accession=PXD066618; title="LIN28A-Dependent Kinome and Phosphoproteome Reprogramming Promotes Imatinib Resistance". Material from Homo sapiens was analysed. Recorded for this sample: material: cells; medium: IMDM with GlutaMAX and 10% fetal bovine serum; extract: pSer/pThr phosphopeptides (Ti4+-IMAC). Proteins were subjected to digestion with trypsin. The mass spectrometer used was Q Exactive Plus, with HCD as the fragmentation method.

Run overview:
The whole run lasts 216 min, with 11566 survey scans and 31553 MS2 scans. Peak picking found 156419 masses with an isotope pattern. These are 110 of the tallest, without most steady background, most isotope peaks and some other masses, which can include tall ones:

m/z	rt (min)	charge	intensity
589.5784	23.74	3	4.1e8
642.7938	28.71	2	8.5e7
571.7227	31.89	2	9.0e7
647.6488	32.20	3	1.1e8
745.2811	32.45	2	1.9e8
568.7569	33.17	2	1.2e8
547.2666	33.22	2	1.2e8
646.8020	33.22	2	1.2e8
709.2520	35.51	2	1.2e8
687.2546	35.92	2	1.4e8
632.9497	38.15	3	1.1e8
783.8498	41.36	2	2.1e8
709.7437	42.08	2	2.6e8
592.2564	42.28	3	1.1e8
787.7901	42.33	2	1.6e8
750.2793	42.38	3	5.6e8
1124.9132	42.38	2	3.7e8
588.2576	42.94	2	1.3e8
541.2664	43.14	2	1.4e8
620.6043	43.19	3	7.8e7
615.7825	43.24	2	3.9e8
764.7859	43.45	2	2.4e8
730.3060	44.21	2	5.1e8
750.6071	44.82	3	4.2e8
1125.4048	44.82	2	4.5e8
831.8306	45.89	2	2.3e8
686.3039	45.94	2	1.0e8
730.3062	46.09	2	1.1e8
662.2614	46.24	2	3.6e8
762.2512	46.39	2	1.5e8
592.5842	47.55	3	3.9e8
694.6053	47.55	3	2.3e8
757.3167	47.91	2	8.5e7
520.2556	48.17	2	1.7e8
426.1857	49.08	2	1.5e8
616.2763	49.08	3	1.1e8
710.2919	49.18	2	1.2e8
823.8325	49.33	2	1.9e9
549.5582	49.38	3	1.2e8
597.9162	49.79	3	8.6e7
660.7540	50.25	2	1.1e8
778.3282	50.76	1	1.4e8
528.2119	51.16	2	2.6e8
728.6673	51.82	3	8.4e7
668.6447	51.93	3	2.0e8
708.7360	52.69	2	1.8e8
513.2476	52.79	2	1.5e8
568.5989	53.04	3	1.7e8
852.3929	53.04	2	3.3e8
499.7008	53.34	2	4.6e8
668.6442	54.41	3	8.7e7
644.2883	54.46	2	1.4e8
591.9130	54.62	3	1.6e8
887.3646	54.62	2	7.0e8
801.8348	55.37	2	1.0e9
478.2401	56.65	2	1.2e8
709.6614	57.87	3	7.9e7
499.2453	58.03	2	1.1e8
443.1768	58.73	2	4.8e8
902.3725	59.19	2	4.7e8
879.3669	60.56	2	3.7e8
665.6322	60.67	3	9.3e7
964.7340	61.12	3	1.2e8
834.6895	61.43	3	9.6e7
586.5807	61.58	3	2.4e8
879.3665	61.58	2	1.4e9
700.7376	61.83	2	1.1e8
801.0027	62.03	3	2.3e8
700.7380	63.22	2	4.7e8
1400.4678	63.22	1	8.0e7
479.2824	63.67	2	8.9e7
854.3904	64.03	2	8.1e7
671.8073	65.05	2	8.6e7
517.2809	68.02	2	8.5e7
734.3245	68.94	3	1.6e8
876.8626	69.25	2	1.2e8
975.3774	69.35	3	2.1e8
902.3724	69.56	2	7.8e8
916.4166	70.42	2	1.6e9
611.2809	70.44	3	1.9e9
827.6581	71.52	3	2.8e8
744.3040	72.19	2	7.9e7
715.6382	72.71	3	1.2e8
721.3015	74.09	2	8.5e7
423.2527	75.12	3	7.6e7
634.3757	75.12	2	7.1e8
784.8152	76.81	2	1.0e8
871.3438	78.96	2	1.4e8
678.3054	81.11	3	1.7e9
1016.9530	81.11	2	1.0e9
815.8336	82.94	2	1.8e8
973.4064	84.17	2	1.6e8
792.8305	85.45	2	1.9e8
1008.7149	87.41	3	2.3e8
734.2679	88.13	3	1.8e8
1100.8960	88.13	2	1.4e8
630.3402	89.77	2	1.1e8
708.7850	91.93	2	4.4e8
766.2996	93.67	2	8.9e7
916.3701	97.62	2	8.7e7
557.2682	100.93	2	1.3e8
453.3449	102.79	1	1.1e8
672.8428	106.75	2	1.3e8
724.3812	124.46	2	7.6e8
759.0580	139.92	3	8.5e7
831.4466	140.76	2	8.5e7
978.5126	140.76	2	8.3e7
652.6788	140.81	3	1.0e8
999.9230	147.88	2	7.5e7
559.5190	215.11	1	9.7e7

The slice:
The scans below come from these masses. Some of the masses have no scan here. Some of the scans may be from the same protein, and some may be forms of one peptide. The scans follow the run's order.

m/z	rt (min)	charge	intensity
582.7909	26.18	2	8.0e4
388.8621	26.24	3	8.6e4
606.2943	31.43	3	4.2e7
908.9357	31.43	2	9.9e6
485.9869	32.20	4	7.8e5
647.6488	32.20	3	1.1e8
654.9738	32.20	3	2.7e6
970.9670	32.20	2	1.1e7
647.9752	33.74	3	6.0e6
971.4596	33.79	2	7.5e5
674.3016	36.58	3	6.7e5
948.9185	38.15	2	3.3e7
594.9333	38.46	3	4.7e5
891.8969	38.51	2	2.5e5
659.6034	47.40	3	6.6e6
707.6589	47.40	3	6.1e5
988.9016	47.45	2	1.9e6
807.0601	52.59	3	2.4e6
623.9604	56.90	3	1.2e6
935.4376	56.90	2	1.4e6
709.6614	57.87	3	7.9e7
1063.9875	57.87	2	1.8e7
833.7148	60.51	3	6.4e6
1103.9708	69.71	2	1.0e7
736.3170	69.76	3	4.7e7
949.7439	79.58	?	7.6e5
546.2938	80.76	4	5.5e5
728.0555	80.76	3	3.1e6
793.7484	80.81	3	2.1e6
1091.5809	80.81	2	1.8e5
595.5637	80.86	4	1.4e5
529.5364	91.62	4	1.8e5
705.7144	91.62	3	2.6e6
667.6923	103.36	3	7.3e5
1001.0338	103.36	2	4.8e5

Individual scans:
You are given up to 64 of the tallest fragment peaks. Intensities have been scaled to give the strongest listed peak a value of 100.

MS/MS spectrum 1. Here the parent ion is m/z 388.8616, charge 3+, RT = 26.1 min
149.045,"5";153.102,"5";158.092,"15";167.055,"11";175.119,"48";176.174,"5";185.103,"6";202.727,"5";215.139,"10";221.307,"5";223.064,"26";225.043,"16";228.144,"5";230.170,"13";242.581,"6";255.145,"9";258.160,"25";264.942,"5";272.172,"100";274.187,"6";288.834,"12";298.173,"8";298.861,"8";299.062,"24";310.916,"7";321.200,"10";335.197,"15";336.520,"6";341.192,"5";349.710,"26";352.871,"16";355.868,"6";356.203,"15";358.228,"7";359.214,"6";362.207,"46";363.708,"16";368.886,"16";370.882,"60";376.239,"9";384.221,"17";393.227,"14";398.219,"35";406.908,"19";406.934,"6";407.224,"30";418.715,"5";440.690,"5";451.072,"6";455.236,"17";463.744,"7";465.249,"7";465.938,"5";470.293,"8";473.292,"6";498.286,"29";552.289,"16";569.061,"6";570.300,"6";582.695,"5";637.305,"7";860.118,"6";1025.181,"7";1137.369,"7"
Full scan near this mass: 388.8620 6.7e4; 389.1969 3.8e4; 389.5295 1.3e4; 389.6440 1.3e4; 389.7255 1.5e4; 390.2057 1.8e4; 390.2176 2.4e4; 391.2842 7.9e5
Suggested sequence: (+229.16)-ERPGGS(+79.97)PR
Assignment confidence: very high
Labelled peaks:
* 158.092 = y1-NH3+
* 175.119 = y1+
* 230.170 = whole tag
* 255.145 = y2-NH3+
* 258.160 = b2++
* 272.172 = y2+
* 298.173 = b3-NH3++
* 335.197 = b4++
* 341.192 = y3-H3PO4+
* 356.203 = parent-H3PO4+++
* 359.214 = b1+
* 363.708 = b5++
* 455.236 = y5-H3PO4+
* 498.286 = b2-NH3+
* 552.289 = y6-H3PO4+

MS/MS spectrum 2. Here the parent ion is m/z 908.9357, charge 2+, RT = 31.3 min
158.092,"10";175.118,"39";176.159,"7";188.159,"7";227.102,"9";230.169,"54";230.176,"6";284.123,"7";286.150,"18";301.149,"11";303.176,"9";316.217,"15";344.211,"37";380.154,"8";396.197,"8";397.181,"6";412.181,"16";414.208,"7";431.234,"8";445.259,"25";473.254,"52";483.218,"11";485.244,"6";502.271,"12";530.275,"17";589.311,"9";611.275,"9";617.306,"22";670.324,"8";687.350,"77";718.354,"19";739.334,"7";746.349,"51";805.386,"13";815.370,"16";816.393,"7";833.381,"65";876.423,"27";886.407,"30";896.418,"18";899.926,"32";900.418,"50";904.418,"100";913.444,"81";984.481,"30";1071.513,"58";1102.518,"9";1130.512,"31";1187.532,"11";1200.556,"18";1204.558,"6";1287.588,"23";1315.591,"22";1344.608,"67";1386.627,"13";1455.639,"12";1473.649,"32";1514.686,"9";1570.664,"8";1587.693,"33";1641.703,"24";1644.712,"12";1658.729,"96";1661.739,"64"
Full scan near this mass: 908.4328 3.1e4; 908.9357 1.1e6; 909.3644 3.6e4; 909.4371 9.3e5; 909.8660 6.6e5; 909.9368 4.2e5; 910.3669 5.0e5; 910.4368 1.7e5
Suggested sequence: (+229.16)-NEGSESAPEGQAQQR
Assignment confidence: very high
Labelled peaks:
* 158.092 = y1-NH3+
* 175.118 = y1+
* 227.102 = int. PE
* 230.169 = whole tag
* 284.123 = int. PEG
* 286.150 = y2-NH3+
* 303.176 = y2+
* 316.217 = a1+
* 344.211 = b1+
* 412.181 = int. PEGQ
* 414.208 = y3-NH3+
* 431.234 = y3+
* 445.259 = a2+
* 473.254 = b2+
* 483.218 = int. PEGQA
* 485.244 = y4-NH3+
* 502.271 = y4+
* 530.275 = b3+
* 589.311 = a4+
* 611.275 = int. PEGQAQ
* 617.306 = b4+
* 670.324 = y6-NH3+
* 687.350 = y6+
* 718.354 = a5+
* 746.349 = b5+
* 805.386 = a6+
* 815.370 = b6-H2O+
* 816.393 = y7+
* 833.381 = b6+
* 876.423 = a7+
* 886.407 = b7-H2O+
* 896.418 = y8-NH3+
* 899.926 = parent-H2O++
* 900.418 = parent-NH3++
* 904.418 = b7+
* 913.444 = y8+
* 984.481 = y9+
* 1071.513 = y10+
* 1102.518 = a9+
* 1130.512 = b9+
* 1187.532 = b10+
* 1200.556 = y11+
* 1287.588 = y12+
* 1315.591 = b11+
* 1344.608 = y13+
* 1386.627 = b12+
* 1455.639 = y14-H2O+
* 1473.649 = y14+
* 1514.686 = b13+

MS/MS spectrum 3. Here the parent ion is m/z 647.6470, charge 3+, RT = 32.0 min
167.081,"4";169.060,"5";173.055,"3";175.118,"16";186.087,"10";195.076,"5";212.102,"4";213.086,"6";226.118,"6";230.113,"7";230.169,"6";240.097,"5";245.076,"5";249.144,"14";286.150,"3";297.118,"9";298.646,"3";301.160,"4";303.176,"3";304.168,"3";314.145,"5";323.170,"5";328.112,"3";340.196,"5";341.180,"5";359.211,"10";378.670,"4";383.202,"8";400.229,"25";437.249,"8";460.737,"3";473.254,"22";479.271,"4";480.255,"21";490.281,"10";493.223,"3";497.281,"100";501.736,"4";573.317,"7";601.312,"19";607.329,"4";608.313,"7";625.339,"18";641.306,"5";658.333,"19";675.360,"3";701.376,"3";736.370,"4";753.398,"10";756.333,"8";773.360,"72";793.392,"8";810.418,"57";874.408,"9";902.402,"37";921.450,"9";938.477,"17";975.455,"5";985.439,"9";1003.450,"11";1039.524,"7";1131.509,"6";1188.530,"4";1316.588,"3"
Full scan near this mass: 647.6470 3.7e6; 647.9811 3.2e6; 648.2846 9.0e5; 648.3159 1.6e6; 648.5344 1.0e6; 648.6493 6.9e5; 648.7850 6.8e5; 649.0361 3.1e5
Suggested sequence: (+229.16)-ENQGDETQGQQPPQR
Assignment confidence: very high
Labelled peaks:
* 173.055 = int. GD
* 175.118 = y1+
* 186.087 = int. QG
* 212.102 = int. TQ-H2O
* 226.118 = int. QP
* 230.113 = int. TQ
* 230.169 = whole tag
* 245.076 = int. DE
* 249.144 = y4++
* 286.150 = y2-NH3+
* 303.176 = y2+
* 314.145 = int. QGQ
* 323.170 = int. QPP
* 359.211 = b1+
* 383.202 = y3-NH3+
* 400.229 = y3+
* 473.254 = b2+
* 479.271 = y4-H2O+
* 480.255 = y4-NH3+
* 497.281 = y4+
* 573.317 = a3+
* 601.312 = b3+
* 608.313 = y5-NH3+
* 625.339 = y5+
* 641.306 = b4-NH3+
* 658.333 = b4+
* 736.370 = y6-NH3+
* 753.398 = y6+
* 756.333 = b5-NH3+
* 773.360 = b5+
* 793.392 = y7-NH3+
* 810.418 = y7+
* 874.408 = a6+
* 902.402 = b6+
* 921.450 = y8-NH3+
* 938.477 = y8+
* 975.455 = a7+
* 985.439 = b7-H2O+
* 1003.450 = b7+
* 1039.524 = y9+
* 1131.509 = b8+
* 1188.530 = b9+
* 1316.588 = b10+

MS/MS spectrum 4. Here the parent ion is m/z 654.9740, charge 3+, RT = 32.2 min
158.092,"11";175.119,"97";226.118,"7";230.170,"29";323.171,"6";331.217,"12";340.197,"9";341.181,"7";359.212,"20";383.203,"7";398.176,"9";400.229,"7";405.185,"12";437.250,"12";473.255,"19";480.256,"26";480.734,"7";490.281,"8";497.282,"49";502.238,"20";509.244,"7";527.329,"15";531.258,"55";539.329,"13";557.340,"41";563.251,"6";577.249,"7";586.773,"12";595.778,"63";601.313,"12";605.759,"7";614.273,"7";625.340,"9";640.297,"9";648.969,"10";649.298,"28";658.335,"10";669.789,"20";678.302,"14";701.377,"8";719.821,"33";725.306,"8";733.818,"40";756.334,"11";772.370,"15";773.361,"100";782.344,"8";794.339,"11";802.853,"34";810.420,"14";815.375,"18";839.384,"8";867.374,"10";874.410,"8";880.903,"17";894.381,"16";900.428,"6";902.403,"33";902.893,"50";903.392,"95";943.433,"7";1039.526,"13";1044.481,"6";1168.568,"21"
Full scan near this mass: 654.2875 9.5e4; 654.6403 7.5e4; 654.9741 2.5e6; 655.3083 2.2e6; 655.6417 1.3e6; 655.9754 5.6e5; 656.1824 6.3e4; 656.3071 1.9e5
Suggested sequence: none found

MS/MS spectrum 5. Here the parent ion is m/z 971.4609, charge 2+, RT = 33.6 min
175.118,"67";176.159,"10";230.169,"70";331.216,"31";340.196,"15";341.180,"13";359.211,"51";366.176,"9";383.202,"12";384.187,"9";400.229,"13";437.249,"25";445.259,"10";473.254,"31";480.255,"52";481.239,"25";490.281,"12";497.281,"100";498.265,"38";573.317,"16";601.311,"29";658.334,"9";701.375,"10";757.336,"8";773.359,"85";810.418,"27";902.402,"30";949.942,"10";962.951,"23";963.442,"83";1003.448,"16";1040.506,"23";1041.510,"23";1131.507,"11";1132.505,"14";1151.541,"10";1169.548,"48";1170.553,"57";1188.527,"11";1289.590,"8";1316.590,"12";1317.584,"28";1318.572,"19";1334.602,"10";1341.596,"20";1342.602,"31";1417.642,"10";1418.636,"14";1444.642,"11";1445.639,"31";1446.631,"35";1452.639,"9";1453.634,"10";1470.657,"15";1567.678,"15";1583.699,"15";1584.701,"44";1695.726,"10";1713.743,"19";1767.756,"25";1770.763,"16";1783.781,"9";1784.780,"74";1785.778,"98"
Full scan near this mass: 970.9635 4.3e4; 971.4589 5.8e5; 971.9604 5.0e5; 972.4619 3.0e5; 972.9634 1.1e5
Against scan 3, this peptide measures about 0.99 Da heavier. Recurring here: scan 3's b6+, b7+, b8+, b9+, b10+, y1+, y3+ and y4+. Shifted by that mass: scan 3's y9+ to 1040.506.
Suggested sequence: (+229.16)-ENQGDETQGQQ(+0.98)PPQR
Assignment confidence: low
Also possible: (+229.16)-ENQGDETQGQ(+0.98)QPPQR [very low]; (+229.16)-ENQGDETQGQQPPQ(+0.98)R [very low]; (+229.16)-ENQGDETQ(+0.98)GQQPPQR [very low]
The fragments leave the site open.
Labelled peaks (top candidate):
* 175.118 = y1+
* 230.169 = whole tag
* 331.216 = a1+
* 359.211 = b1+
* 383.202 = y3-NH3+
* 400.229 = y3+
* 445.259 = a2+
* 473.254 = b2+
* 480.255 = y4-NH3+
* 497.281 = y4+
* 573.317 = a3+
* 601.311 = b3+
* 658.334 = b4+
* 773.359 = b5+
* 902.402 = b6+
* 1003.448 = b7+
* 1040.506 = y9+
* 1041.510 = y9+ iso1
* 1131.507 = b8+
* 1132.505 = b8+ iso1
* 1151.541 = y10-H2O+
* 1169.548 = y10+
* 1170.553 = y10+ iso1
* 1188.527 = b9+
* 1316.590 = b10+
* 1341.596 = y12+
* 1342.602 = y12+ iso1
* 1417.642 = a11+
* 1418.636 = a11+ iso1
* 1445.639 = b11+
* 1446.631 = b11+ iso1
* 1452.639 = y13-NH3+
* 1453.634 = y13-NH3+ iso1
* 1583.699 = y14+

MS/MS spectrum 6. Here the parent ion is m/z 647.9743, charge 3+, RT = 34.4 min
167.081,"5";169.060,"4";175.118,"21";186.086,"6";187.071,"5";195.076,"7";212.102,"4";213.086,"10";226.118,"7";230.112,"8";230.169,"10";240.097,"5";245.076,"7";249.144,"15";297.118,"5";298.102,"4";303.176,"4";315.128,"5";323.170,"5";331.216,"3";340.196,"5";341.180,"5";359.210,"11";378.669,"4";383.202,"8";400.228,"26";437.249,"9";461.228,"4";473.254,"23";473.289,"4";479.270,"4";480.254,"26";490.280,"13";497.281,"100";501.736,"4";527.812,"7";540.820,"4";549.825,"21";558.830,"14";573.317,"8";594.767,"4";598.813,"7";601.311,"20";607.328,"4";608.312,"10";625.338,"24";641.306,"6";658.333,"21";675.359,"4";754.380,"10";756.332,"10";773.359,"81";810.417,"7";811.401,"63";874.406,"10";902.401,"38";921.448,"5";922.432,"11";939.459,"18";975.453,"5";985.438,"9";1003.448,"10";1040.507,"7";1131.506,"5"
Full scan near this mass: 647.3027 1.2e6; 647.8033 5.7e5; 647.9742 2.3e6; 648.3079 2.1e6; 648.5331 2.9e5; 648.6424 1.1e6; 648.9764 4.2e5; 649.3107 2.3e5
Compared with scan 3, the neutral mass is about 0.98 Da heavier. The peaks in common include that scan's b7+, b8+, y1+, y2+, y3+, y4+, y4++ and y5+. Moved by the same mass: that scan's y6+ to 754.380, y7+ to 811.401, y8+ to 939.459, y9+ to 1040.507.
Suggested sequence: (+229.16)-ENQGDETQGQ(+0.98)QPPQR
Assignment confidence: very high
Labelled peaks:
* 175.118 = y1+
* 186.086 = int. QG
* 187.071 = int. GQ(+0.98)
* 212.102 = int. TQ-H2O
* 226.118 = int. QP
* 230.112 = int. TQ
* 230.169 = whole tag
* 245.076 = int. DE
* 249.144 = y4++
* 303.176 = y2+
* 315.128 = int. QGQ(+0.98)
* 323.170 = int. QPP
* 331.216 = a1+
* 359.210 = b1+
* 383.202 = y3-NH3+
* 400.228 = y3+
* 473.254 = b2+
* 479.270 = y4-H2O+
* 480.254 = y4-NH3+
* 497.281 = y4+
* 573.317 = a3+
* 601.311 = b3+
* 608.312 = y5-NH3+
* 625.338 = y5+
* 641.306 = b4-NH3+
* 658.333 = b4+
* 754.380 = y6+
* 756.332 = b5-NH3+
* 773.359 = b5+
* 811.401 = y7+
* 874.406 = a6+
* 902.401 = b6+
* 922.432 = y8-NH3+
* 939.459 = y8+
* 975.453 = a7+
* 985.438 = b7-H2O+
* 1003.448 = b7+
* 1040.507 = y9+
* 1131.506 = b8+

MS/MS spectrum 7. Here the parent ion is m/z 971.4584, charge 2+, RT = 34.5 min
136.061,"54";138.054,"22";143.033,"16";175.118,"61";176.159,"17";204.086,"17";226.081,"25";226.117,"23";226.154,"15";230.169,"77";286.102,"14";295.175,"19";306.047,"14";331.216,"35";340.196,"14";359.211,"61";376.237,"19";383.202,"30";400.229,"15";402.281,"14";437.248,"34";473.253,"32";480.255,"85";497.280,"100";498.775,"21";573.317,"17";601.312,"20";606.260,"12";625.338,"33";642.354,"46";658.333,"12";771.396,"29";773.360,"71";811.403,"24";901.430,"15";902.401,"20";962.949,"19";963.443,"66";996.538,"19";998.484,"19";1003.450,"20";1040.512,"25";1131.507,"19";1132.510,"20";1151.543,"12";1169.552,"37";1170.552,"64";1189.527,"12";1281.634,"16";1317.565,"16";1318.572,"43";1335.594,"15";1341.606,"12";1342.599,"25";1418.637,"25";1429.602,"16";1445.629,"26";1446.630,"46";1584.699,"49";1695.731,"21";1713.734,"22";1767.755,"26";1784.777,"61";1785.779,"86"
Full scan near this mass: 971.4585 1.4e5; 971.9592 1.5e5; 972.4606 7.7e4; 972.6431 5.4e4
The same neutral mass as scan 6, in a different charge state and at about the same time. The peaks in common include scan 6's b7+, b8+, y1+, y3+, y4+, y5+, y7+ and y9+.
Suggested sequence: (+229.16)-ENQGDETQGQ(+0.98)QPPQR
Assignment confidence: high
Labelled peaks:
* 175.118 = y1+
* 226.117 = int. QP
* 230.169 = whole tag
* 331.216 = a1+
* 359.211 = b1+
* 383.202 = y3-NH3+
* 400.229 = y3+
* 473.253 = b2+
* 480.255 = y4-NH3+
* 497.280 = y4+
* 573.317 = a3+
* 601.312 = b3+
* 625.338 = y5+
* 658.333 = b4+
* 773.360 = b5+
* 811.403 = y7+
* 902.401 = b6+
* 962.949 = parent-NH3++
* 1003.450 = b7+
* 1040.512 = y9+
* 1131.507 = b8+
* 1132.510 = b8+ iso1
* 1151.543 = y10-H2O+
* 1169.552 = y10+
* 1317.565 = b10+
* 1341.606 = y12+
* 1445.629 = b11+

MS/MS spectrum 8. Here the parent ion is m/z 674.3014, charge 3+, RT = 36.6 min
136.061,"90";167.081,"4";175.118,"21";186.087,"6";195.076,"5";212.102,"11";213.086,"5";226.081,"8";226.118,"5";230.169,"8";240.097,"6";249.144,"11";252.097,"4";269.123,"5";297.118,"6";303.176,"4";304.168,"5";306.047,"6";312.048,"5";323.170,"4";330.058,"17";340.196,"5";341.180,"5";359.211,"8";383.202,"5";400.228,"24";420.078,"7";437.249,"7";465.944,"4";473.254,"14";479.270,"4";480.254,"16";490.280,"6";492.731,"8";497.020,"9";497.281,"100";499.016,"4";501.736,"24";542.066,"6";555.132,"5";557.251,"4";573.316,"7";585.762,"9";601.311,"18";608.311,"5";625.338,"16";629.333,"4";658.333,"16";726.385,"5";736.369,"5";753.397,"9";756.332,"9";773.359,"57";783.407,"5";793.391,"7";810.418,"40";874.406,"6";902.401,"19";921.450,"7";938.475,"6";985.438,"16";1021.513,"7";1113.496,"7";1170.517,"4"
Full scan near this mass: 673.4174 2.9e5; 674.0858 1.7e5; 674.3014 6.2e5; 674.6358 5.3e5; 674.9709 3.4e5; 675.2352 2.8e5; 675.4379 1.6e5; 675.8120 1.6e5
Compared with scan 3, this peptide measures about 79.96 Da heavier. Recurring here: scan 3's y2+, y3+, y4+, y4++, y5+, y6+, y7+ and y8+.
Suggested sequence: (+229.16)-ENQGDET(+79.97)QGQQPPQR
Assignment confidence: very high
Labelled peaks:
* 175.118 = y1+
* 186.087 = int. QG
* 226.118 = int. QP
* 230.169 = whole tag
* 249.144 = y4++
* 303.176 = y2+
* 323.170 = int. QPP
* 359.211 = b1+
* 383.202 = y3-NH3+
* 400.228 = y3+
* 473.254 = b2+
* 479.270 = y4-H2O+
* 480.254 = y4-NH3+
* 497.281 = y4+
* 573.316 = a3+
* 601.311 = b3+
* 608.311 = y5-NH3+
* 625.338 = y5+
* 658.333 = b4+
* 736.369 = y6-NH3+
* 753.397 = y6+
* 756.332 = b5-NH3+
* 773.359 = b5+
* 793.391 = y7-NH3+
* 810.418 = y7+
* 874.406 = a6+
* 902.401 = b6+
* 921.450 = y8-NH3+
* 938.475 = y8+
* 985.438 = b7-H3PO4+
* 1021.513 = y9-H3PO4+
* 1113.496 = b8-H3PO4+
* 1170.517 = b9-H3PO4+

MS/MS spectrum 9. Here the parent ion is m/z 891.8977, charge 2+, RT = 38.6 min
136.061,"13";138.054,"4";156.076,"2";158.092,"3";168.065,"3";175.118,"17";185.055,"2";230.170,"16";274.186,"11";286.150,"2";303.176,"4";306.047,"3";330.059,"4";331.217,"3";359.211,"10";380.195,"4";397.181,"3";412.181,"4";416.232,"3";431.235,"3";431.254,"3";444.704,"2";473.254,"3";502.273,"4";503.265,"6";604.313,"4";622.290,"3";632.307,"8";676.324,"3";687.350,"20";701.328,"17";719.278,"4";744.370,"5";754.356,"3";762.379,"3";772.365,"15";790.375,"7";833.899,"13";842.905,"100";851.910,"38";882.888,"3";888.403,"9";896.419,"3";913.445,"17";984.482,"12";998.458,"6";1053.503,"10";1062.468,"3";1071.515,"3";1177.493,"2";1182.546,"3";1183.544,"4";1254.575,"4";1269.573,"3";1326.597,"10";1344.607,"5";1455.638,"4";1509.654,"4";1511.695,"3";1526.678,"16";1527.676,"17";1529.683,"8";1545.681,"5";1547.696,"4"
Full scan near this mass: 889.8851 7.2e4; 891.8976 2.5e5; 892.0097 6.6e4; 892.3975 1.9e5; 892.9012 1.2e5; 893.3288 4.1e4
Compared with scan 2, the neutral mass is about 34.08 Da lighter. Shared peaks include scan 2's y1+, y2+, y3+, y4+, y6+, y8+ and y9+.
Suggested sequence: (+229.16)-EGSES(+79.97)APEGQAQQR
Assignment confidence: very high
Labelled peaks:
* 158.092 = y1-NH3+
* 175.118 = y1+
* 230.170 = whole tag
* 286.150 = y2-NH3+
* 303.176 = y2+
* 331.217 = a1+
* 359.211 = b1+
* 412.181 = int. PEGQ
* 416.232 = b2+
* 431.235 = y3+
* 502.273 = y4+
* 503.265 = b3+
* 604.313 = a4+
* 632.307 = b4+
* 687.350 = y6+
* 701.328 = b5-H3PO4+
* 772.365 = b6-H3PO4+
* 842.905 = parent-H3PO4++
* 882.888 = parent-H2O++
* 896.419 = y8-NH3+
* 913.445 = y8+
* 984.482 = y9+
* 998.458 = b8-H3PO4+
* 1053.503 = y10-H3PO4+
* 1182.546 = y11-H3PO4+
* 1183.544 = b10-H3PO4+
* 1254.575 = b11-H3PO4+
* 1269.573 = y12-H3PO4+
* 1326.597 = y13-H3PO4+

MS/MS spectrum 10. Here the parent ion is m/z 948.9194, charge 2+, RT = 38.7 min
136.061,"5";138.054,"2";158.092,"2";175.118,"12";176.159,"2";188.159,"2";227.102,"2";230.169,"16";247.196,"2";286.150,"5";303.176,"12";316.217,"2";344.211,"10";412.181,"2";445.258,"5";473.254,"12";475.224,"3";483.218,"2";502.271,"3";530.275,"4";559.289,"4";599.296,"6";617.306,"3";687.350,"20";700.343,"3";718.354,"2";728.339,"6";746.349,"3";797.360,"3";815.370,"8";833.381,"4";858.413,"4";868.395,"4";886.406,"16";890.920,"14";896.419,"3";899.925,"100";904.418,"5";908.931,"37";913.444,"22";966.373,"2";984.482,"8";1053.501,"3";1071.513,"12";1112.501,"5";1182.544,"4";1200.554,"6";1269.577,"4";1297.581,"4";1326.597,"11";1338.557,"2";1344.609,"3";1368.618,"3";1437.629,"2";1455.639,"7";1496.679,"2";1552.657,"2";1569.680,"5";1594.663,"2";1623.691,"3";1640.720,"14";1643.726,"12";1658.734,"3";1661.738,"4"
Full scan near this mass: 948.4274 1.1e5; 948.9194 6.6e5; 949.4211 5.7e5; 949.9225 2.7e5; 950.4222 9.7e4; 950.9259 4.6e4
Relative to scan 2, this peptide measures about 79.97 Da heavier. Shared peaks include scan 2's y1+, y2+, y4+, y6+, y8+, y9+, y10+ and y11+. Shifted by that mass: scan 2's b13+ to 1594.663.
Suggested sequence: (+229.16)-NEGS(+79.97)ESAPEGQAQQR
Assignment confidence: moderate
Also possible: (+229.16)-NEGSES(+79.97)APEGQAQQR [very low]
The fragments leave the site open.
Labelled peaks (top candidate):
* 158.092 = y1-NH3+
* 175.118 = y1+
* 227.102 = int. PE
* 230.169 = whole tag
* 286.150 = y2-NH3+
* 303.176 = y2+
* 316.217 = a1+
* 344.211 = b1+
* 412.181 = int. PEGQ
* 445.258 = a2+
* 473.254 = b2+
* 483.218 = int. PEGQA
* 502.271 = y4+
* 530.275 = b3+
* 599.296 = b4-H3PO4+
* 687.350 = y6+
* 728.339 = b5-H3PO4+
* 815.370 = b6-H3PO4+
* 886.406 = b7-H3PO4+
* 896.419 = y8-NH3+
* 899.925 = parent-H3PO4++
* 913.444 = y8+
* 966.373 = b7-H2O+
* 984.482 = y9+
* 1053.501 = y10-H2O+
* 1071.513 = y10+
* 1112.501 = b9-H3PO4+
* 1182.544 = y11-H2O+
* 1200.554 = y11+
* 1269.577 = y12-H3PO4+
* 1297.581 = b11-H3PO4+
* 1326.597 = y13-H3PO4+
* 1368.618 = b12-H3PO4+
* 1455.639 = y14-H3PO4+
* 1496.679 = b13-H3PO4+
* 1594.663 = b13+

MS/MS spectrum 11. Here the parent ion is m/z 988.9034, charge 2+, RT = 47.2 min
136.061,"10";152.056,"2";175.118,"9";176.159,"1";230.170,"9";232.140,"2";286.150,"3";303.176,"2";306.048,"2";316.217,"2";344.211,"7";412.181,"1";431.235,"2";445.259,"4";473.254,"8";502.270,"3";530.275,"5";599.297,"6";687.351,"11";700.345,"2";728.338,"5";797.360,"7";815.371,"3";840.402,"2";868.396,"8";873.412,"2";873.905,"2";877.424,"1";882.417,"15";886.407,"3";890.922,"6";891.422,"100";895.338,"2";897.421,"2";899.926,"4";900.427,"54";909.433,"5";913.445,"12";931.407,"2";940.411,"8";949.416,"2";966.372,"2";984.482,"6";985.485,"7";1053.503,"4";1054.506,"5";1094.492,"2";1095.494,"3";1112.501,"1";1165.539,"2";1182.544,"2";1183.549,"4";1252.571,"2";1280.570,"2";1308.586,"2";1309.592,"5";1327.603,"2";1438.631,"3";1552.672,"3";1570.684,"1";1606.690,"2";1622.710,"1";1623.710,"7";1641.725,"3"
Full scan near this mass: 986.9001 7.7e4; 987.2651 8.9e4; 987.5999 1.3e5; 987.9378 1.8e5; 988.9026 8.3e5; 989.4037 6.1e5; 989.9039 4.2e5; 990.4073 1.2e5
Compared with scan 2, this peptide measures about 159.94 Da heavier. Recurring here: that scan's b3+, y1+, y2+, y3+, y4+, y6+, y8+ and y9+.
Suggested sequence: (+229.16)-NEGS(+79.97)ES(+79.97)APEGQAQQR
Assignment confidence: very high
Labelled peaks:
* 175.118 = y1+
* 230.170 = whole tag
* 286.150 = y2-NH3+
* 303.176 = y2+
* 316.217 = a1+
* 344.211 = b1+
* 412.181 = int. PEGQ
* 431.235 = y3+
* 445.259 = a2+
* 473.254 = b2+
* 502.270 = y4+
* 530.275 = b3+
* 599.297 = b4-H3PO4+
* 687.351 = y6+
* 728.338 = b5-H3PO4+
* 895.338 = b6-H3PO4+
* 913.445 = y8+
* 966.372 = b7-H3PO4+
* 984.482 = y9+
* 985.485 = y9+ iso1
* 1053.503 = y10-H3PO4+
* 1182.544 = y11-H3PO4+

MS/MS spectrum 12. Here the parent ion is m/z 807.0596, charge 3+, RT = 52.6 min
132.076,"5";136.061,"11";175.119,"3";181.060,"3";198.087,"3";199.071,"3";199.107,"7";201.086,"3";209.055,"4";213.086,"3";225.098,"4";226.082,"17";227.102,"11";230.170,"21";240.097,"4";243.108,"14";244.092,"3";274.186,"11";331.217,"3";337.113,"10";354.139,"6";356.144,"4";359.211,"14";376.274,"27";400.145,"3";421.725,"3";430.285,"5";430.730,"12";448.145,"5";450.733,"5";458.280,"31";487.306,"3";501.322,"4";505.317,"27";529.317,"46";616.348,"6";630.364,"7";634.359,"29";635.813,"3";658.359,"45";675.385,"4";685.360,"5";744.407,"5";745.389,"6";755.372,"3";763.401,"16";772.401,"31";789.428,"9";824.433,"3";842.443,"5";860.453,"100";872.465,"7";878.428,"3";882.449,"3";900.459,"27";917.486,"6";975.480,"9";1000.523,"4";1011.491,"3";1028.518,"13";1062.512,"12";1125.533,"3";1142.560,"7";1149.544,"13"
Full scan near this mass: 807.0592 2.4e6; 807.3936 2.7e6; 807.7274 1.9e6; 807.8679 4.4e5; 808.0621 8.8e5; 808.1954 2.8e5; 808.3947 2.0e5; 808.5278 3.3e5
Suggested sequence: (+229.16)-EVAENQQNQSSDPEEEK(+229.16)
Assignment confidence: very high
Labelled peaks:
* 199.107 = int. PE-CO
* 201.086 = int. AE
* 213.086 = int. DP
* 226.082 = int. EN-H2O
* 227.102 = int. PE
* 230.170 = whole tag
* 243.108 = int. NQ
* 244.092 = int. EN
* 331.217 = a1+
* 356.144 = int. PEE
* 359.211 = b1+
* 376.274 = y1+
* 421.725 = y5-H2O++
* 430.285 = a2+
* 430.730 = y5++
* 458.280 = b2+
* 487.306 = y2-H2O+
* 501.322 = a3+
* 505.317 = y2+
* 529.317 = b3+
* 616.348 = y3-H2O+
* 630.364 = a4+
* 634.359 = y3+
* 658.359 = b4+
* 744.407 = a5+
* 745.389 = y4-H2O+
* 755.372 = b5-NH3+
* 763.401 = y4+
* 772.401 = b5+
* 842.443 = y5-H2O+
* 860.453 = y5+
* 872.465 = a6+
* 882.449 = b6-H2O+
* 900.459 = b6+
* 975.480 = y6+
* 1000.523 = a7+
* 1011.491 = b7-NH3+
* 1028.518 = b7+
* 1062.512 = y7+
* 1125.533 = b8-NH3+
* 1142.560 = b8+
* 1149.544 = y8+

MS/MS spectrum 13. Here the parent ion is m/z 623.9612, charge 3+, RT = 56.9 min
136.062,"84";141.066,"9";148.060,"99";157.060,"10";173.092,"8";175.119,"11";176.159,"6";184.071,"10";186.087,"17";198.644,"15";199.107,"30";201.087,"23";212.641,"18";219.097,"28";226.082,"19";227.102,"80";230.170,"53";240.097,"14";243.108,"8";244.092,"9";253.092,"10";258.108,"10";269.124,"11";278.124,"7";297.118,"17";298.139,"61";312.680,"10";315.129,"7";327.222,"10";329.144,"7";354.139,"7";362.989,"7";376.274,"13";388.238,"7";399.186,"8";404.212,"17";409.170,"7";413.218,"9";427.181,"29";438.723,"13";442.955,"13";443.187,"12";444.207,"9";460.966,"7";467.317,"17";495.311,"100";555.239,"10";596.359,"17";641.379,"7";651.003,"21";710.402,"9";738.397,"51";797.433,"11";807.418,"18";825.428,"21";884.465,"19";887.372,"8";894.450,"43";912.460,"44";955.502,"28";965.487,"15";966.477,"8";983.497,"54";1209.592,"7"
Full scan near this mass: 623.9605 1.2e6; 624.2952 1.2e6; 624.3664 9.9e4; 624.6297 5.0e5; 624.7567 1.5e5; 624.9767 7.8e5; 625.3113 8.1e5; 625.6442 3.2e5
Suggested sequence: (+229.16)-PPAENSSAPEAEQGGAE
Assignment confidence: very high
Labelled peaks:
* 148.060 = y1+
* 186.087 = int. QG
* 199.107 = int. PE-CO
* 201.087 = y2-H2O+
* 219.097 = y2+
* 226.082 = int. EN-H2O
* 227.102 = int. PE
* 230.170 = whole tag
* 243.108 = int. QGG
* 244.092 = int. EN
* 258.108 = y3-H2O+
* 298.139 = int. PAE
* 315.129 = y4-H2O+
* 327.222 = b1+
* 329.144 = int. AEQ
* 427.181 = int. PEAE
* 443.187 = y5-H2O+
* 467.317 = a3+
* 495.311 = b3+
* 555.239 = int. PEAEQ
* 710.402 = a5+
* 738.397 = b5+
* 797.433 = a6+
* 807.418 = b6-H2O+
* 825.428 = b6+
* 884.465 = a7+
* 887.372 = y9+
* 894.450 = b7-H2O+
* 912.460 = b7+
* 955.502 = a8+
* 965.487 = b8-H2O+
* 966.477 = b8-NH3+
* 983.497 = b8+
* 1209.592 = b10+

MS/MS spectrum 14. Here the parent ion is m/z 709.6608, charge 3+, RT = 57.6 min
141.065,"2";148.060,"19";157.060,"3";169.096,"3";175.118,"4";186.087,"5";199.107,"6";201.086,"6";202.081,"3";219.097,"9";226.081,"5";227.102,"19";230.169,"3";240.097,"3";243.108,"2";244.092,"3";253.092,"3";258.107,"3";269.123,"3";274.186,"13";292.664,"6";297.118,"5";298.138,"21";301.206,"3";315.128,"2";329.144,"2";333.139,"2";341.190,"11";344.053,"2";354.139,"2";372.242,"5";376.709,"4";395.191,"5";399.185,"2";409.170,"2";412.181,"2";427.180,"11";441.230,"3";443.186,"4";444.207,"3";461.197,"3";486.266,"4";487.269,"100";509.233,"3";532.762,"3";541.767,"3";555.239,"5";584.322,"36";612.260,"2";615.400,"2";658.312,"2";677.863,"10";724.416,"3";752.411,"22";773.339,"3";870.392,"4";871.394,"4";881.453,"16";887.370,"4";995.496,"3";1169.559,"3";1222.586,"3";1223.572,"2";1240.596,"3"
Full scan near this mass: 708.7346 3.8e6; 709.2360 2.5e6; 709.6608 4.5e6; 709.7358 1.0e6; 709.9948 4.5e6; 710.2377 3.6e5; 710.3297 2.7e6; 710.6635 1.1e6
Against scan 13, this peptide measures about 257.10 Da heavier. Recurring here: scan 13's y1+, y2+ and y9+. Shifted by that mass: that scan's b1+ to 584.322 (b4+ here), b3+ to 752.411 (b6+ here), b5+ to 995.496 (b8+ here), b7+ to 1169.559 (b10+ here), b8+ to 1240.596 (b11+ here).
Suggested sequence: (+229.16)-AADPPAENSSAPEAEQGGAE
Assignment confidence: very high
Labelled peaks:
* 148.060 = y1+
* 169.096 = int. PA
* 186.087 = int. QG
* 199.107 = int. PE-CO
* 201.086 = y2-H2O+
* 202.081 = int. NS
* 219.097 = y2+
* 226.081 = int. EN-H2O
* 227.102 = int. PE
* 230.169 = whole tag
* 243.108 = int. QGG
* 244.092 = int. EN
* 258.107 = y3-H2O+
* 298.138 = int. PAE
* 301.206 = b1+
* 315.128 = y4-H2O+
* 329.144 = int. AEQ
* 333.139 = y4+
* 372.242 = b2+
* 395.191 = int. PPAE
* 412.181 = int. PAEN
* 427.180 = int. PEAE
* 443.186 = y5-H2O+
* 461.197 = y5+
* 487.269 = b3+
* 509.233 = int. PPAEN
* 555.239 = int. PEAEQ
* 584.322 = b4+
* 612.260 = int. PEAEQG
* 724.416 = a6+
* 752.411 = b6+
* 881.453 = b7+
* 887.370 = y9+
* 995.496 = b8+
* 1169.559 = b10+
* 1222.586 = b11-H2O+
* 1223.572 = b11-NH3+
* 1240.596 = b11+

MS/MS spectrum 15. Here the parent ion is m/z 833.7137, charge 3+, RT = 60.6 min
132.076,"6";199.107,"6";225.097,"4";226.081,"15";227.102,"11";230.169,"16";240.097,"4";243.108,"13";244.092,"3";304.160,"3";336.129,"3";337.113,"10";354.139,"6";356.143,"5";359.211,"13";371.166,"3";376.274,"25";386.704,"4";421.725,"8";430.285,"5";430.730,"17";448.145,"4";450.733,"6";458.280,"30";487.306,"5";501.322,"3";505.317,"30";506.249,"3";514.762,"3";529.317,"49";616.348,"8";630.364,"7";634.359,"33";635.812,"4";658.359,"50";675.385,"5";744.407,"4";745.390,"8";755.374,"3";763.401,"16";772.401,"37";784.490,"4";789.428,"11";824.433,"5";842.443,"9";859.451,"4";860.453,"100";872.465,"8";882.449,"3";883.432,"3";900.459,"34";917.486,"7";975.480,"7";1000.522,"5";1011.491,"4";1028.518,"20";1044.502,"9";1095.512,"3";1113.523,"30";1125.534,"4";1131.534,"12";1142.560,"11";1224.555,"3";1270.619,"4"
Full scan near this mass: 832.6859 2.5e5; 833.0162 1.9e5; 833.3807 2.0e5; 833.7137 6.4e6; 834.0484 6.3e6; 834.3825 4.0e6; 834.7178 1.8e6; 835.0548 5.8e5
Relative to scan 12, the neutral mass is about 79.96 Da heavier. Recurring here: that scan's b8+, y1+, y2+, y3+, y4+, y5+, y5++ and y6+.
Suggested sequence: (+229.16)-EVAENQQNQSS(+79.97)DPEEEK(+229.16)
Assignment confidence: high
Also possible: (+229.16)-EVAENQQNQS(+79.97)SDPEEEK(+229.16) [very low]
The fragments leave the site open.
Labelled peaks (top candidate):
* 199.107 = int. PE-CO
* 226.081 = int. EN-H2O
* 227.102 = int. PE
* 230.169 = whole tag
* 243.108 = int. NQ
* 244.092 = int. EN
* 356.143 = int. PEE
* 359.211 = b1+
* 371.166 = int. NQQ
* 376.274 = y1+
* 421.725 = y5-H2O++
* 430.285 = a2+
* 430.730 = y5++
* 458.280 = b2+
* 487.306 = y2-H2O+
* 501.322 = a3+
* 505.317 = y2+
* 529.317 = b3+
* 616.348 = y3-H2O+
* 630.364 = a4+
* 634.359 = y3+
* 658.359 = b4+
* 744.407 = a5+
* 745.390 = y4-H2O+
* 755.374 = b5-NH3+
* 763.401 = y4+
* 772.401 = b5+
* 842.443 = y5-H2O+
* 860.453 = y5+
* 872.465 = a6+
* 882.449 = b6-H2O+
* 883.432 = b6-NH3+
* 900.459 = b6+
* 975.480 = y6+
* 1000.522 = a7+
* 1011.491 = b7-NH3+
* 1028.518 = b7+
* 1044.502 = y7-H3PO4+
* 1125.534 = b8-NH3+
* 1131.534 = y8-H3PO4+
* 1142.560 = b8+
* 1270.619 = b9+

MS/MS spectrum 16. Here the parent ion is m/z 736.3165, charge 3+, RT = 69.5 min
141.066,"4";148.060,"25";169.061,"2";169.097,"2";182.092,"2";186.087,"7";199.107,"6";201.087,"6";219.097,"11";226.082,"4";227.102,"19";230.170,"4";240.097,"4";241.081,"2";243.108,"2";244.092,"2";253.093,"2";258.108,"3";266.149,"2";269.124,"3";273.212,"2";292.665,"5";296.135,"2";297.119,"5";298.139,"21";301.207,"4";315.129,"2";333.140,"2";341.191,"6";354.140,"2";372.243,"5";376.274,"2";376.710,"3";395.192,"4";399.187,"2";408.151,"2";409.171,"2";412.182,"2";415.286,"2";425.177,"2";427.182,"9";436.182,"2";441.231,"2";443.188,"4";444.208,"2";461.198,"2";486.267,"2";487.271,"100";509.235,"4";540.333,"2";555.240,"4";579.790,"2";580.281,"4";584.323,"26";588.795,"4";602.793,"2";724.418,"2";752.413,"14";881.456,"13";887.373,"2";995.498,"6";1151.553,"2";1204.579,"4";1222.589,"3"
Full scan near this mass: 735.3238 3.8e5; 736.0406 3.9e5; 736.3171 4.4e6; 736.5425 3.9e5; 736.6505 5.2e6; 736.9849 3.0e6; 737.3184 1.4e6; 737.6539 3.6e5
Compared with scan 14, this peptide measures about 79.97 Da heavier. Shared peaks include scan 14's b6+, b7+, b8+, y1+, y2+, y4+, y5+ and y9+.
Suggested sequence: (+229.16)-AADPPAENSS(+79.97)APEAEQGGAE
Assignment confidence: low
Also possible: (+229.16)-AADPPAENS(+79.97)SAPEAEQGGAE [low]
The fragments leave the site open.
Labelled peaks (top candidate):
* 148.060 = y1+
* 169.097 = int. PA
* 186.087 = int. QG
* 199.107 = int. PE-CO
* 201.087 = y2-H2O+
* 219.097 = y2+
* 226.082 = int. EN-H2O
* 227.102 = int. PE
* 230.170 = whole tag
* 243.108 = int. QGG
* 244.092 = int. EN
* 258.108 = y3-H2O+
* 266.149 = int. PPA
* 273.212 = a1+
* 298.139 = int. PAE
* 301.207 = b1+
* 315.129 = y4-H2O+
* 333.140 = y4+
* 372.243 = b2+
* 395.192 = int. PPAE
* 412.182 = int. PAEN
* 427.182 = int. PEAE
* 443.188 = y5-H2O+
* 461.198 = y5+
* 487.271 = b3+
* 509.235 = int. PPAEN
* 555.240 = int. PEAEQ
* 584.323 = b4+
* 724.418 = a6+
* 752.413 = b6+
* 881.456 = b7+
* 887.373 = y9+
* 995.498 = b8+
* 1151.553 = b10-H3PO4+
* 1222.589 = b11-H3PO4+

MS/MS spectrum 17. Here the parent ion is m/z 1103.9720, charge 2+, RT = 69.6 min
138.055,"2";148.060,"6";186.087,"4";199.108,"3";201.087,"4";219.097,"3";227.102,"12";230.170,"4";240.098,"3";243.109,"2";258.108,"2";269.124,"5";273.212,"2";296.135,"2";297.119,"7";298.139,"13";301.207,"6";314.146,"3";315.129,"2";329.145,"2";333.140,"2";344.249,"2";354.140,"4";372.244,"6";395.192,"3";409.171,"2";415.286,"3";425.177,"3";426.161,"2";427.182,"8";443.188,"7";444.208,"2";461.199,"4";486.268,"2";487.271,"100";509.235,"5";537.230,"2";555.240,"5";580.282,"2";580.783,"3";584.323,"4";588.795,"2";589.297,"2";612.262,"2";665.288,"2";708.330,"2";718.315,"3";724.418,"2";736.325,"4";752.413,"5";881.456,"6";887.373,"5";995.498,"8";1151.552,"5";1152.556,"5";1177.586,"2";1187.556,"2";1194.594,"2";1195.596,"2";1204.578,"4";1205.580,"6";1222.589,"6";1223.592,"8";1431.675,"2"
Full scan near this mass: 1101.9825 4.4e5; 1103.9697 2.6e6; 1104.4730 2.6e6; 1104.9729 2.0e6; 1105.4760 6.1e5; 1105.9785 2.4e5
Against scan 14, the neutral mass is about 79.97 Da heavier. The peaks in common include scan 14's b6+, b7+, b8+, y1+, y2+, y4+, y5+ and y9+.
Suggested sequence: (+229.16)-AADPPAENSS(+79.97)APEAEQGGAE
Assignment confidence: low
Also possible: (+229.16)-AADPPAENS(+79.97)SAPEAEQGGAE [low]
The fragments leave the site open.
Labelled peaks (top candidate):
* 148.060 = y1+
* 186.087 = int. QG
* 199.108 = int. PE-CO
* 201.087 = y2-H2O+
* 219.097 = y2+
* 227.102 = int. PE
* 230.170 = whole tag
* 243.109 = int. QGG
* 258.108 = y3-H2O+
* 273.212 = a1+
* 298.139 = int. PAE
* 301.207 = b1+
* 314.146 = int. QGGA
* 315.129 = y4-H2O+
* 329.145 = int. AEQ
* 333.140 = y4+
* 344.249 = a2+
* 372.244 = b2+
* 395.192 = int. PPAE
* 427.182 = int. PEAE
* 443.188 = y5-H2O+
* 461.199 = y5+
* 487.271 = b3+
* 509.235 = int. PPAEN
* 555.240 = int. PEAEQ
* 584.323 = b4+
* 612.262 = int. PEAEQG
* 724.418 = a6+
* 752.413 = b6+
* 881.456 = b7+
* 887.373 = y9+
* 995.498 = b8+
* 1151.552 = b10-H3PO4+
* 1152.556 = b10-H3PO4+ iso1
* 1222.589 = b11-H3PO4+
* 1223.592 = b11-H3PO4+ iso1

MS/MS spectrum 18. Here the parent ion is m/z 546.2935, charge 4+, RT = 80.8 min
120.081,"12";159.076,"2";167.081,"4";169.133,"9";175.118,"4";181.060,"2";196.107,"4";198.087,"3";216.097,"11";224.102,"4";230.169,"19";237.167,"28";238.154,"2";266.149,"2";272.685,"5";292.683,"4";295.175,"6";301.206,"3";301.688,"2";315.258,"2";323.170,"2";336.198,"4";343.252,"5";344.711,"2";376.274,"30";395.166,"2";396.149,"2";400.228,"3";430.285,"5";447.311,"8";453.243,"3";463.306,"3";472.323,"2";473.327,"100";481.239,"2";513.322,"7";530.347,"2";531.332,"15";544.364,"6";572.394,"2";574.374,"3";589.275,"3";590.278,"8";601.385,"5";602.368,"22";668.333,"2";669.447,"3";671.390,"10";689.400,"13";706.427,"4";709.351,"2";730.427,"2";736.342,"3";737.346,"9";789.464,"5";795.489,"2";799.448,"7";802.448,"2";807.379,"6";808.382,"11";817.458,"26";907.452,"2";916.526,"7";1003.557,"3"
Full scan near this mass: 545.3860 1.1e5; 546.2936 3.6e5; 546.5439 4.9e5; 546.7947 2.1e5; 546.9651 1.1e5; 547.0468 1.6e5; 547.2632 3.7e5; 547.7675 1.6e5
Suggested sequence: (+229.16)-ISTASQVSQGTGS(+79.97)PVPK(+229.16)
Assignment confidence: high
Also possible: (+229.16)-ISTASQVSQGT(+79.97)GSPVPK(+229.16) [very low]
The fragments leave the site open.
Labelled peaks (top candidate):
* 159.076 = int. AS
* 198.087 = int. SQ-H2O
* 216.097 = int. SQ
* 230.169 = whole tag
* 237.167 = y2++
* 315.258 = a1+
* 343.252 = b1+
* 376.274 = y1+
* 430.285 = b2+
* 473.327 = y2+
* 513.322 = b3-H2O+
* 531.332 = b3+
* 572.394 = y3+
* 574.374 = a4+
* 602.368 = b4+
* 669.447 = y4+
* 671.390 = b5-H2O+
* 689.400 = b5+
* 789.464 = a6+
* 795.489 = y6-H3PO4+
* 799.448 = b6-H2O+
* 817.458 = b6+
* 916.526 = b7+
* 1003.557 = b8+

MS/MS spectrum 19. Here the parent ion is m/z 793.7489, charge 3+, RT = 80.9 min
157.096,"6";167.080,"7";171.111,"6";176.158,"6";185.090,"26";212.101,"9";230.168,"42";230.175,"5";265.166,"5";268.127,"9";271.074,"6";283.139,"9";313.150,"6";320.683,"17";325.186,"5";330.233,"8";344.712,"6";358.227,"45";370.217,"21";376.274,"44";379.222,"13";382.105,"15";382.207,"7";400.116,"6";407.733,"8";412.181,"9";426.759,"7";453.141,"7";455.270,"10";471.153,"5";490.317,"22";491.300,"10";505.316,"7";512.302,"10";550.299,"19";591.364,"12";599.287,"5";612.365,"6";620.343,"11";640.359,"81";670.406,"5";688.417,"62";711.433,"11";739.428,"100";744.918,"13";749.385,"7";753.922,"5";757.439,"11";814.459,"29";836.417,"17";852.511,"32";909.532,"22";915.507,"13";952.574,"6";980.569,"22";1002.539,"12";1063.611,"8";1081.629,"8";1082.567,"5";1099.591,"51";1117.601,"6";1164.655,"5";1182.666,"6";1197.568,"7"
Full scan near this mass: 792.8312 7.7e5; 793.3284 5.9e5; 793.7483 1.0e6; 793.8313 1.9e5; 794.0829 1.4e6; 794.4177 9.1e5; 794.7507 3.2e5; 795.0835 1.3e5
Suggested sequence: (+229.16)-QPGQVIGATTPSTGS(+79.97)PTNK(+229.16)
Assignment confidence: very high
Labelled peaks:
* 157.096 = int. PS-CO
* 167.080 = int. PS-H2O
* 171.111 = int. IG
* 185.090 = int. PS
* 230.168 = whole tag
* 283.139 = int. PGQ
* 313.150 = int. PTN
* 330.233 = a1+
* 344.712 = y4++
* 358.227 = b1+
* 376.274 = y1+
* 379.222 = y5-H3PO4++
* 382.207 = int. PGQV
* 407.733 = y6-H3PO4++
* 490.317 = y2+
* 512.302 = b3+
* 550.299 = y9-H3PO4++
* 591.364 = y3+
* 599.287 = y9++
* 612.365 = a4+
* 640.359 = b4+
* 670.406 = y4-H2O+
* 688.417 = y4+
* 711.433 = a5+
* 739.428 = b5+
* 757.439 = y5-H3PO4+
* 814.459 = y6-H3PO4+
* 852.511 = b6+
* 909.532 = b7+
* 915.507 = y7-H3PO4+
* 952.574 = a8+
* 980.569 = b8+
* 1002.539 = y8-H3PO4+
* 1063.611 = b9-H2O+
* 1099.591 = y9-H3PO4+
* 1164.655 = b10-H2O+
* 1182.666 = b10+
* 1197.568 = y9+

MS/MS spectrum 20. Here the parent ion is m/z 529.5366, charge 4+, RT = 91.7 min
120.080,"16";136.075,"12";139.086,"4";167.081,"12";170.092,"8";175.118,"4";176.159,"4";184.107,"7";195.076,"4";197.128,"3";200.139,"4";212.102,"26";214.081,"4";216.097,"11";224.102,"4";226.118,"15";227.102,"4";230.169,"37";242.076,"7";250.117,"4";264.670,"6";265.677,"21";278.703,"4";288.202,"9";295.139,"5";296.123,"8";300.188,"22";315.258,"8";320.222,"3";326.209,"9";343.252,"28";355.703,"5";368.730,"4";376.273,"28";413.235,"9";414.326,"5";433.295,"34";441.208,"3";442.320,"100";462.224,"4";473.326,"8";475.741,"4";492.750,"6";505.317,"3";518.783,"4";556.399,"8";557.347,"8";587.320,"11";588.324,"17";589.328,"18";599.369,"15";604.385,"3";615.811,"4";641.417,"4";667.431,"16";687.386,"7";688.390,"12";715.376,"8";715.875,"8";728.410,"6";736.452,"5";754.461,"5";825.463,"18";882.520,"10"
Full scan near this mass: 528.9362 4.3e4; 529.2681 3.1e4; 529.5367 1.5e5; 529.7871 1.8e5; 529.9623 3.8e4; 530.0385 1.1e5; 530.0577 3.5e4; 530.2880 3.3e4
Suggested sequence: (+229.16)-IVPQSQVPNPES(+79.97)PGK(+229.16)
Assignment confidence: very high
Labelled peaks:
* 184.107 = int. PN-CO
* 197.128 = int. VP
* 212.102 = int. PN
* 216.097 = int. QS
* 226.118 = int. PQ
* 227.102 = int. PE
* 230.169 = whole tag
* 265.677 = y3++
* 300.188 = y4-H3PO4++
* 315.258 = a1+
* 343.252 = b1+
* 376.273 = y1+
* 413.235 = y6-H3PO4++
* 414.326 = a2+
* 433.295 = y2+
* 441.208 = int. PQSQ
* 442.320 = b2+
* 462.224 = y6++
* 518.783 = y8-H3PO4++
* 599.369 = y4-H3PO4+
* 667.431 = b4+
* 728.410 = y5-H3PO4+
* 736.452 = b5-H2O+
* 754.461 = b5+
* 825.463 = y6-H3PO4+
* 882.520 = b6+

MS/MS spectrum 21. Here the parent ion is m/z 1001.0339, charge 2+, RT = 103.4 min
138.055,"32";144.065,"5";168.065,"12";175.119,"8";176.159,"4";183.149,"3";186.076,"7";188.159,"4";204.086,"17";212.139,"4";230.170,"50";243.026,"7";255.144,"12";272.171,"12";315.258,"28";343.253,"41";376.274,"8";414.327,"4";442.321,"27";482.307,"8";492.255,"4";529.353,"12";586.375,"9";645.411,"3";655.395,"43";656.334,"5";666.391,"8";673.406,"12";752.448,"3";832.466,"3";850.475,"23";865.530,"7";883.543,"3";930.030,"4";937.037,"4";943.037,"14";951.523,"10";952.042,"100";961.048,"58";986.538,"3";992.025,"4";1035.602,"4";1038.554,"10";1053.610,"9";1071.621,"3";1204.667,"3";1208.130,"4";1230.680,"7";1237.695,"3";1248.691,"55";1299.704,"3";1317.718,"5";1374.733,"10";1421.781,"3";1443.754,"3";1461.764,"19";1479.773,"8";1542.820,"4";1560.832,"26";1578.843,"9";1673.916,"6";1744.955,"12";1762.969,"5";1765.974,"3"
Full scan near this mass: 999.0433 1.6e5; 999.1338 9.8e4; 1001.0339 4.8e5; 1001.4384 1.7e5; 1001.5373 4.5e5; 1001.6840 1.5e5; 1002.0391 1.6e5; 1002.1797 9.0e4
Suggested sequence: (+229.16)-IVSGS(+79.97)PISTPSPSPLPR
Assignment confidence: high
Labelled peaks:
* 175.119 = y1+
* 230.170 = whole tag
* 255.144 = y2-NH3+
* 272.171 = y2+
* 315.258 = a1+
* 343.253 = b1+
* 414.327 = a2+
* 442.321 = b2+
* 482.307 = y4+
* 529.353 = b3+
* 586.375 = b4+
* 655.395 = b5-H3PO4+
* 666.391 = y6+
* 752.448 = b6-H3PO4+
* 832.466 = y8-H2O+
* 850.475 = y8+
* 865.530 = b7-H3PO4+
* 951.523 = y9+
* 952.042 = parent-H3PO4++
* 992.025 = parent-H2O++
* 1038.554 = y10+
* 1053.610 = b9-H3PO4+
* 1230.680 = y12-H2O+
* 1237.695 = b11-H3PO4+
* 1248.691 = y12+
* 1317.718 = y13-H3PO4+
* 1374.733 = y14-H3PO4+
* 1421.781 = b13-H3PO4+
* 1461.764 = y15-H3PO4+
* 1560.832 = y16-H3PO4+

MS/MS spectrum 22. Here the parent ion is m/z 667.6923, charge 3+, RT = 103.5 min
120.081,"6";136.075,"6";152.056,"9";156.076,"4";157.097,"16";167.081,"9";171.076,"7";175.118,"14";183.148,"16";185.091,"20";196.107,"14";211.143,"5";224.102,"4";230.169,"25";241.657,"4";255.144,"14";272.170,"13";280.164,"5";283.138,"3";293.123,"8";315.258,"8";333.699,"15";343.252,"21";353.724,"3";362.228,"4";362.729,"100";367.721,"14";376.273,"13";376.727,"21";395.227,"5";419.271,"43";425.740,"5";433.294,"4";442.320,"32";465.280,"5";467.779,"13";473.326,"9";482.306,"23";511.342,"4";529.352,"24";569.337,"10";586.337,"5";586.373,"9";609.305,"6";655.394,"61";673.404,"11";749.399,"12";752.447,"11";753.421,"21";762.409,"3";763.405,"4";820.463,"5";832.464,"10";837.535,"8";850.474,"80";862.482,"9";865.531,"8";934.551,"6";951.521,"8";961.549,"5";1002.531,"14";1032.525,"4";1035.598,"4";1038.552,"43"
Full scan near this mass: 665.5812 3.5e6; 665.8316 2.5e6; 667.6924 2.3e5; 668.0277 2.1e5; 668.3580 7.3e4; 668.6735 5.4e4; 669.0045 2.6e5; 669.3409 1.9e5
The same neutral mass as scan 21, at another charge and at about the same time. Shared peaks include scan 21's b3+, b4+, y1+, y2+, y4+, y8+, y9+ and y10+.
Suggested sequence: (+229.16)-IVSGS(+79.97)PISTPSPSPLPR
Assignment confidence: very high
Labelled peaks:
* 157.097 = int. PS-CO
* 167.081 = int. PS-H2O
* 175.118 = y1+
* 183.148 = int. PI-CO
* 185.091 = int. PS
* 211.143 = int. PI
* 230.169 = whole tag
* 241.657 = y4++
* 255.144 = y2-NH3+
* 272.170 = y2+
* 315.258 = a1+
* 333.699 = y6++
* 343.252 = b1+
* 395.227 = int. PSPL
* 425.740 = y8++
* 442.320 = b2+
* 465.280 = y4-NH3+
* 482.306 = y4+
* 511.342 = b3-H2O+
* 529.352 = b3+
* 569.337 = y5+
* 586.373 = b4+
* 655.394 = b5-H3PO4+
* 752.447 = b6-H3PO4+
* 753.421 = y7+
* 832.464 = y8-H2O+
* 850.474 = y8+
* 865.531 = b7-H3PO4+
* 951.521 = y9+
* 1032.525 = b8-H2O+
* 1038.552 = y10+

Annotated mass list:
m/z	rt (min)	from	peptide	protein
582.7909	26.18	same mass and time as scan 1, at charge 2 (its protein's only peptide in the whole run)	(+229.16)-ERPGGS(+79.97)PR	ZNF696 (rests on one peptide)
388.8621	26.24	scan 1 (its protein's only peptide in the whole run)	(+229.16)-ERPGGS(+79.97)PR	ZNF696 (rests on one peptide)
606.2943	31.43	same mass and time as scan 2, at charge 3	(+229.16)-NEGSESAPEGQAQQR	YBX1
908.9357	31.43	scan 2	(+229.16)-NEGSESAPEGQAQQR	YBX1
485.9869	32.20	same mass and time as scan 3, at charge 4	(+229.16)-ENQGDETQGQQPPQR	YBX1
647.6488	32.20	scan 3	(+229.16)-ENQGDETQGQQPPQR	YBX1
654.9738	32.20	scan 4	not assigned	-
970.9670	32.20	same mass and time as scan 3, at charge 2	(+229.16)-ENQGDETQGQQPPQR	YBX1
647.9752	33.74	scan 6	(+229.16)-ENQGDETQGQ(+0.98)QPPQR	YBX1
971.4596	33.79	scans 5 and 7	(+229.16)-ENQGDETQGQ(+0.98)QPPQR	YBX1
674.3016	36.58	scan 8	(+229.16)-ENQGDET(+79.97)QGQQPPQR	YBX1
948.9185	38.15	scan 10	(+229.16)-NEGS(+79.97)ESAPEGQAQQR (site uncertain)	YBX1
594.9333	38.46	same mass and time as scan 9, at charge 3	(+229.16)-EGSES(+79.97)APEGQAQQR	YBX1
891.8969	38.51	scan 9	(+229.16)-EGSES(+79.97)APEGQAQQR	YBX1
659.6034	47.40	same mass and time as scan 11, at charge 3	(+229.16)-NEGS(+79.97)ES(+79.97)APEGQAQQR	YBX1
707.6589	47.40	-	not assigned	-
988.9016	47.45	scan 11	(+229.16)-NEGS(+79.97)ES(+79.97)APEGQAQQR	YBX1
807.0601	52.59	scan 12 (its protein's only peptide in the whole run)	(+229.16)-EVAENQQNQSSDPEEEK(+229.16)	EPB41L2 (rests on one peptide)
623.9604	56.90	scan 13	(+229.16)-PPAENSSAPEAEQGGAE	YBX1
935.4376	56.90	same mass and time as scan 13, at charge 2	(+229.16)-PPAENSSAPEAEQGGAE	YBX1
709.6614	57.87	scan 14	(+229.16)-AADPPAENSSAPEAEQGGAE	YBX1
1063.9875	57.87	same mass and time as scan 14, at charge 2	(+229.16)-AADPPAENSSAPEAEQGGAE	YBX1
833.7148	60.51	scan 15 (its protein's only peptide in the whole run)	(+229.16)-EVAENQQNQSS(+79.97)DPEEEK(+229.16) (site uncertain)	EPB41L2 (rests on one peptide)
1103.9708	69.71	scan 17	(+229.16)-AADPPAENSS(+79.97)APEAEQGGAE (site uncertain)	YBX1
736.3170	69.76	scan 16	(+229.16)-AADPPAENSS(+79.97)APEAEQGGAE (site uncertain)	YBX1
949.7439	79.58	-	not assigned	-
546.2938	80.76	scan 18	(+229.16)-ISTASQVSQGTGS(+79.97)PVPK(+229.16) (site uncertain)	YEATS2
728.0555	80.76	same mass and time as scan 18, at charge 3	(+229.16)-ISTASQVSQGTGS(+79.97)PVPK(+229.16) (site uncertain)	YEATS2
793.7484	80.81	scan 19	(+229.16)-QPGQVIGATTPSTGS(+79.97)PTNK(+229.16)	YEATS2
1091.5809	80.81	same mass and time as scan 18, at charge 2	(+229.16)-ISTASQVSQGTGS(+79.97)PVPK(+229.16) (site uncertain)	YEATS2
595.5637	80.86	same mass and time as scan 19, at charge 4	(+229.16)-QPGQVIGATTPSTGS(+79.97)PTNK(+229.16)	YEATS2
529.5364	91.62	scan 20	(+229.16)-IVPQSQVPNPES(+79.97)PGK(+229.16)	YEATS2
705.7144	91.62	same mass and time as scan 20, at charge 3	(+229.16)-IVPQSQVPNPES(+79.97)PGK(+229.16)	YEATS2
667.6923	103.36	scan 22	(+229.16)-IVSGS(+79.97)PISTPSPSPLPR	YEATS2
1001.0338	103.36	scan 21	(+229.16)-IVSGS(+79.97)PISTPSPSPLPR	YEATS2

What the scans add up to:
- Scans 2, 3, 5, 6, 7, 8, 9, 10, 11, 13, 14, 16 and 17: 5 peptides of Y-box-binding protein 1 (YBX1, P67809). These scans cover residues 171-185, 265-279 and 305-324 of its 324 residues.
- Scans 18, 19, 20, 21 and 22: 4 peptides of YEATS domain-containing protein 2 (YEATS2, Q9ULM3). These scans cover residues 436-450, 461-477 and 505-540 of its 1422 residues.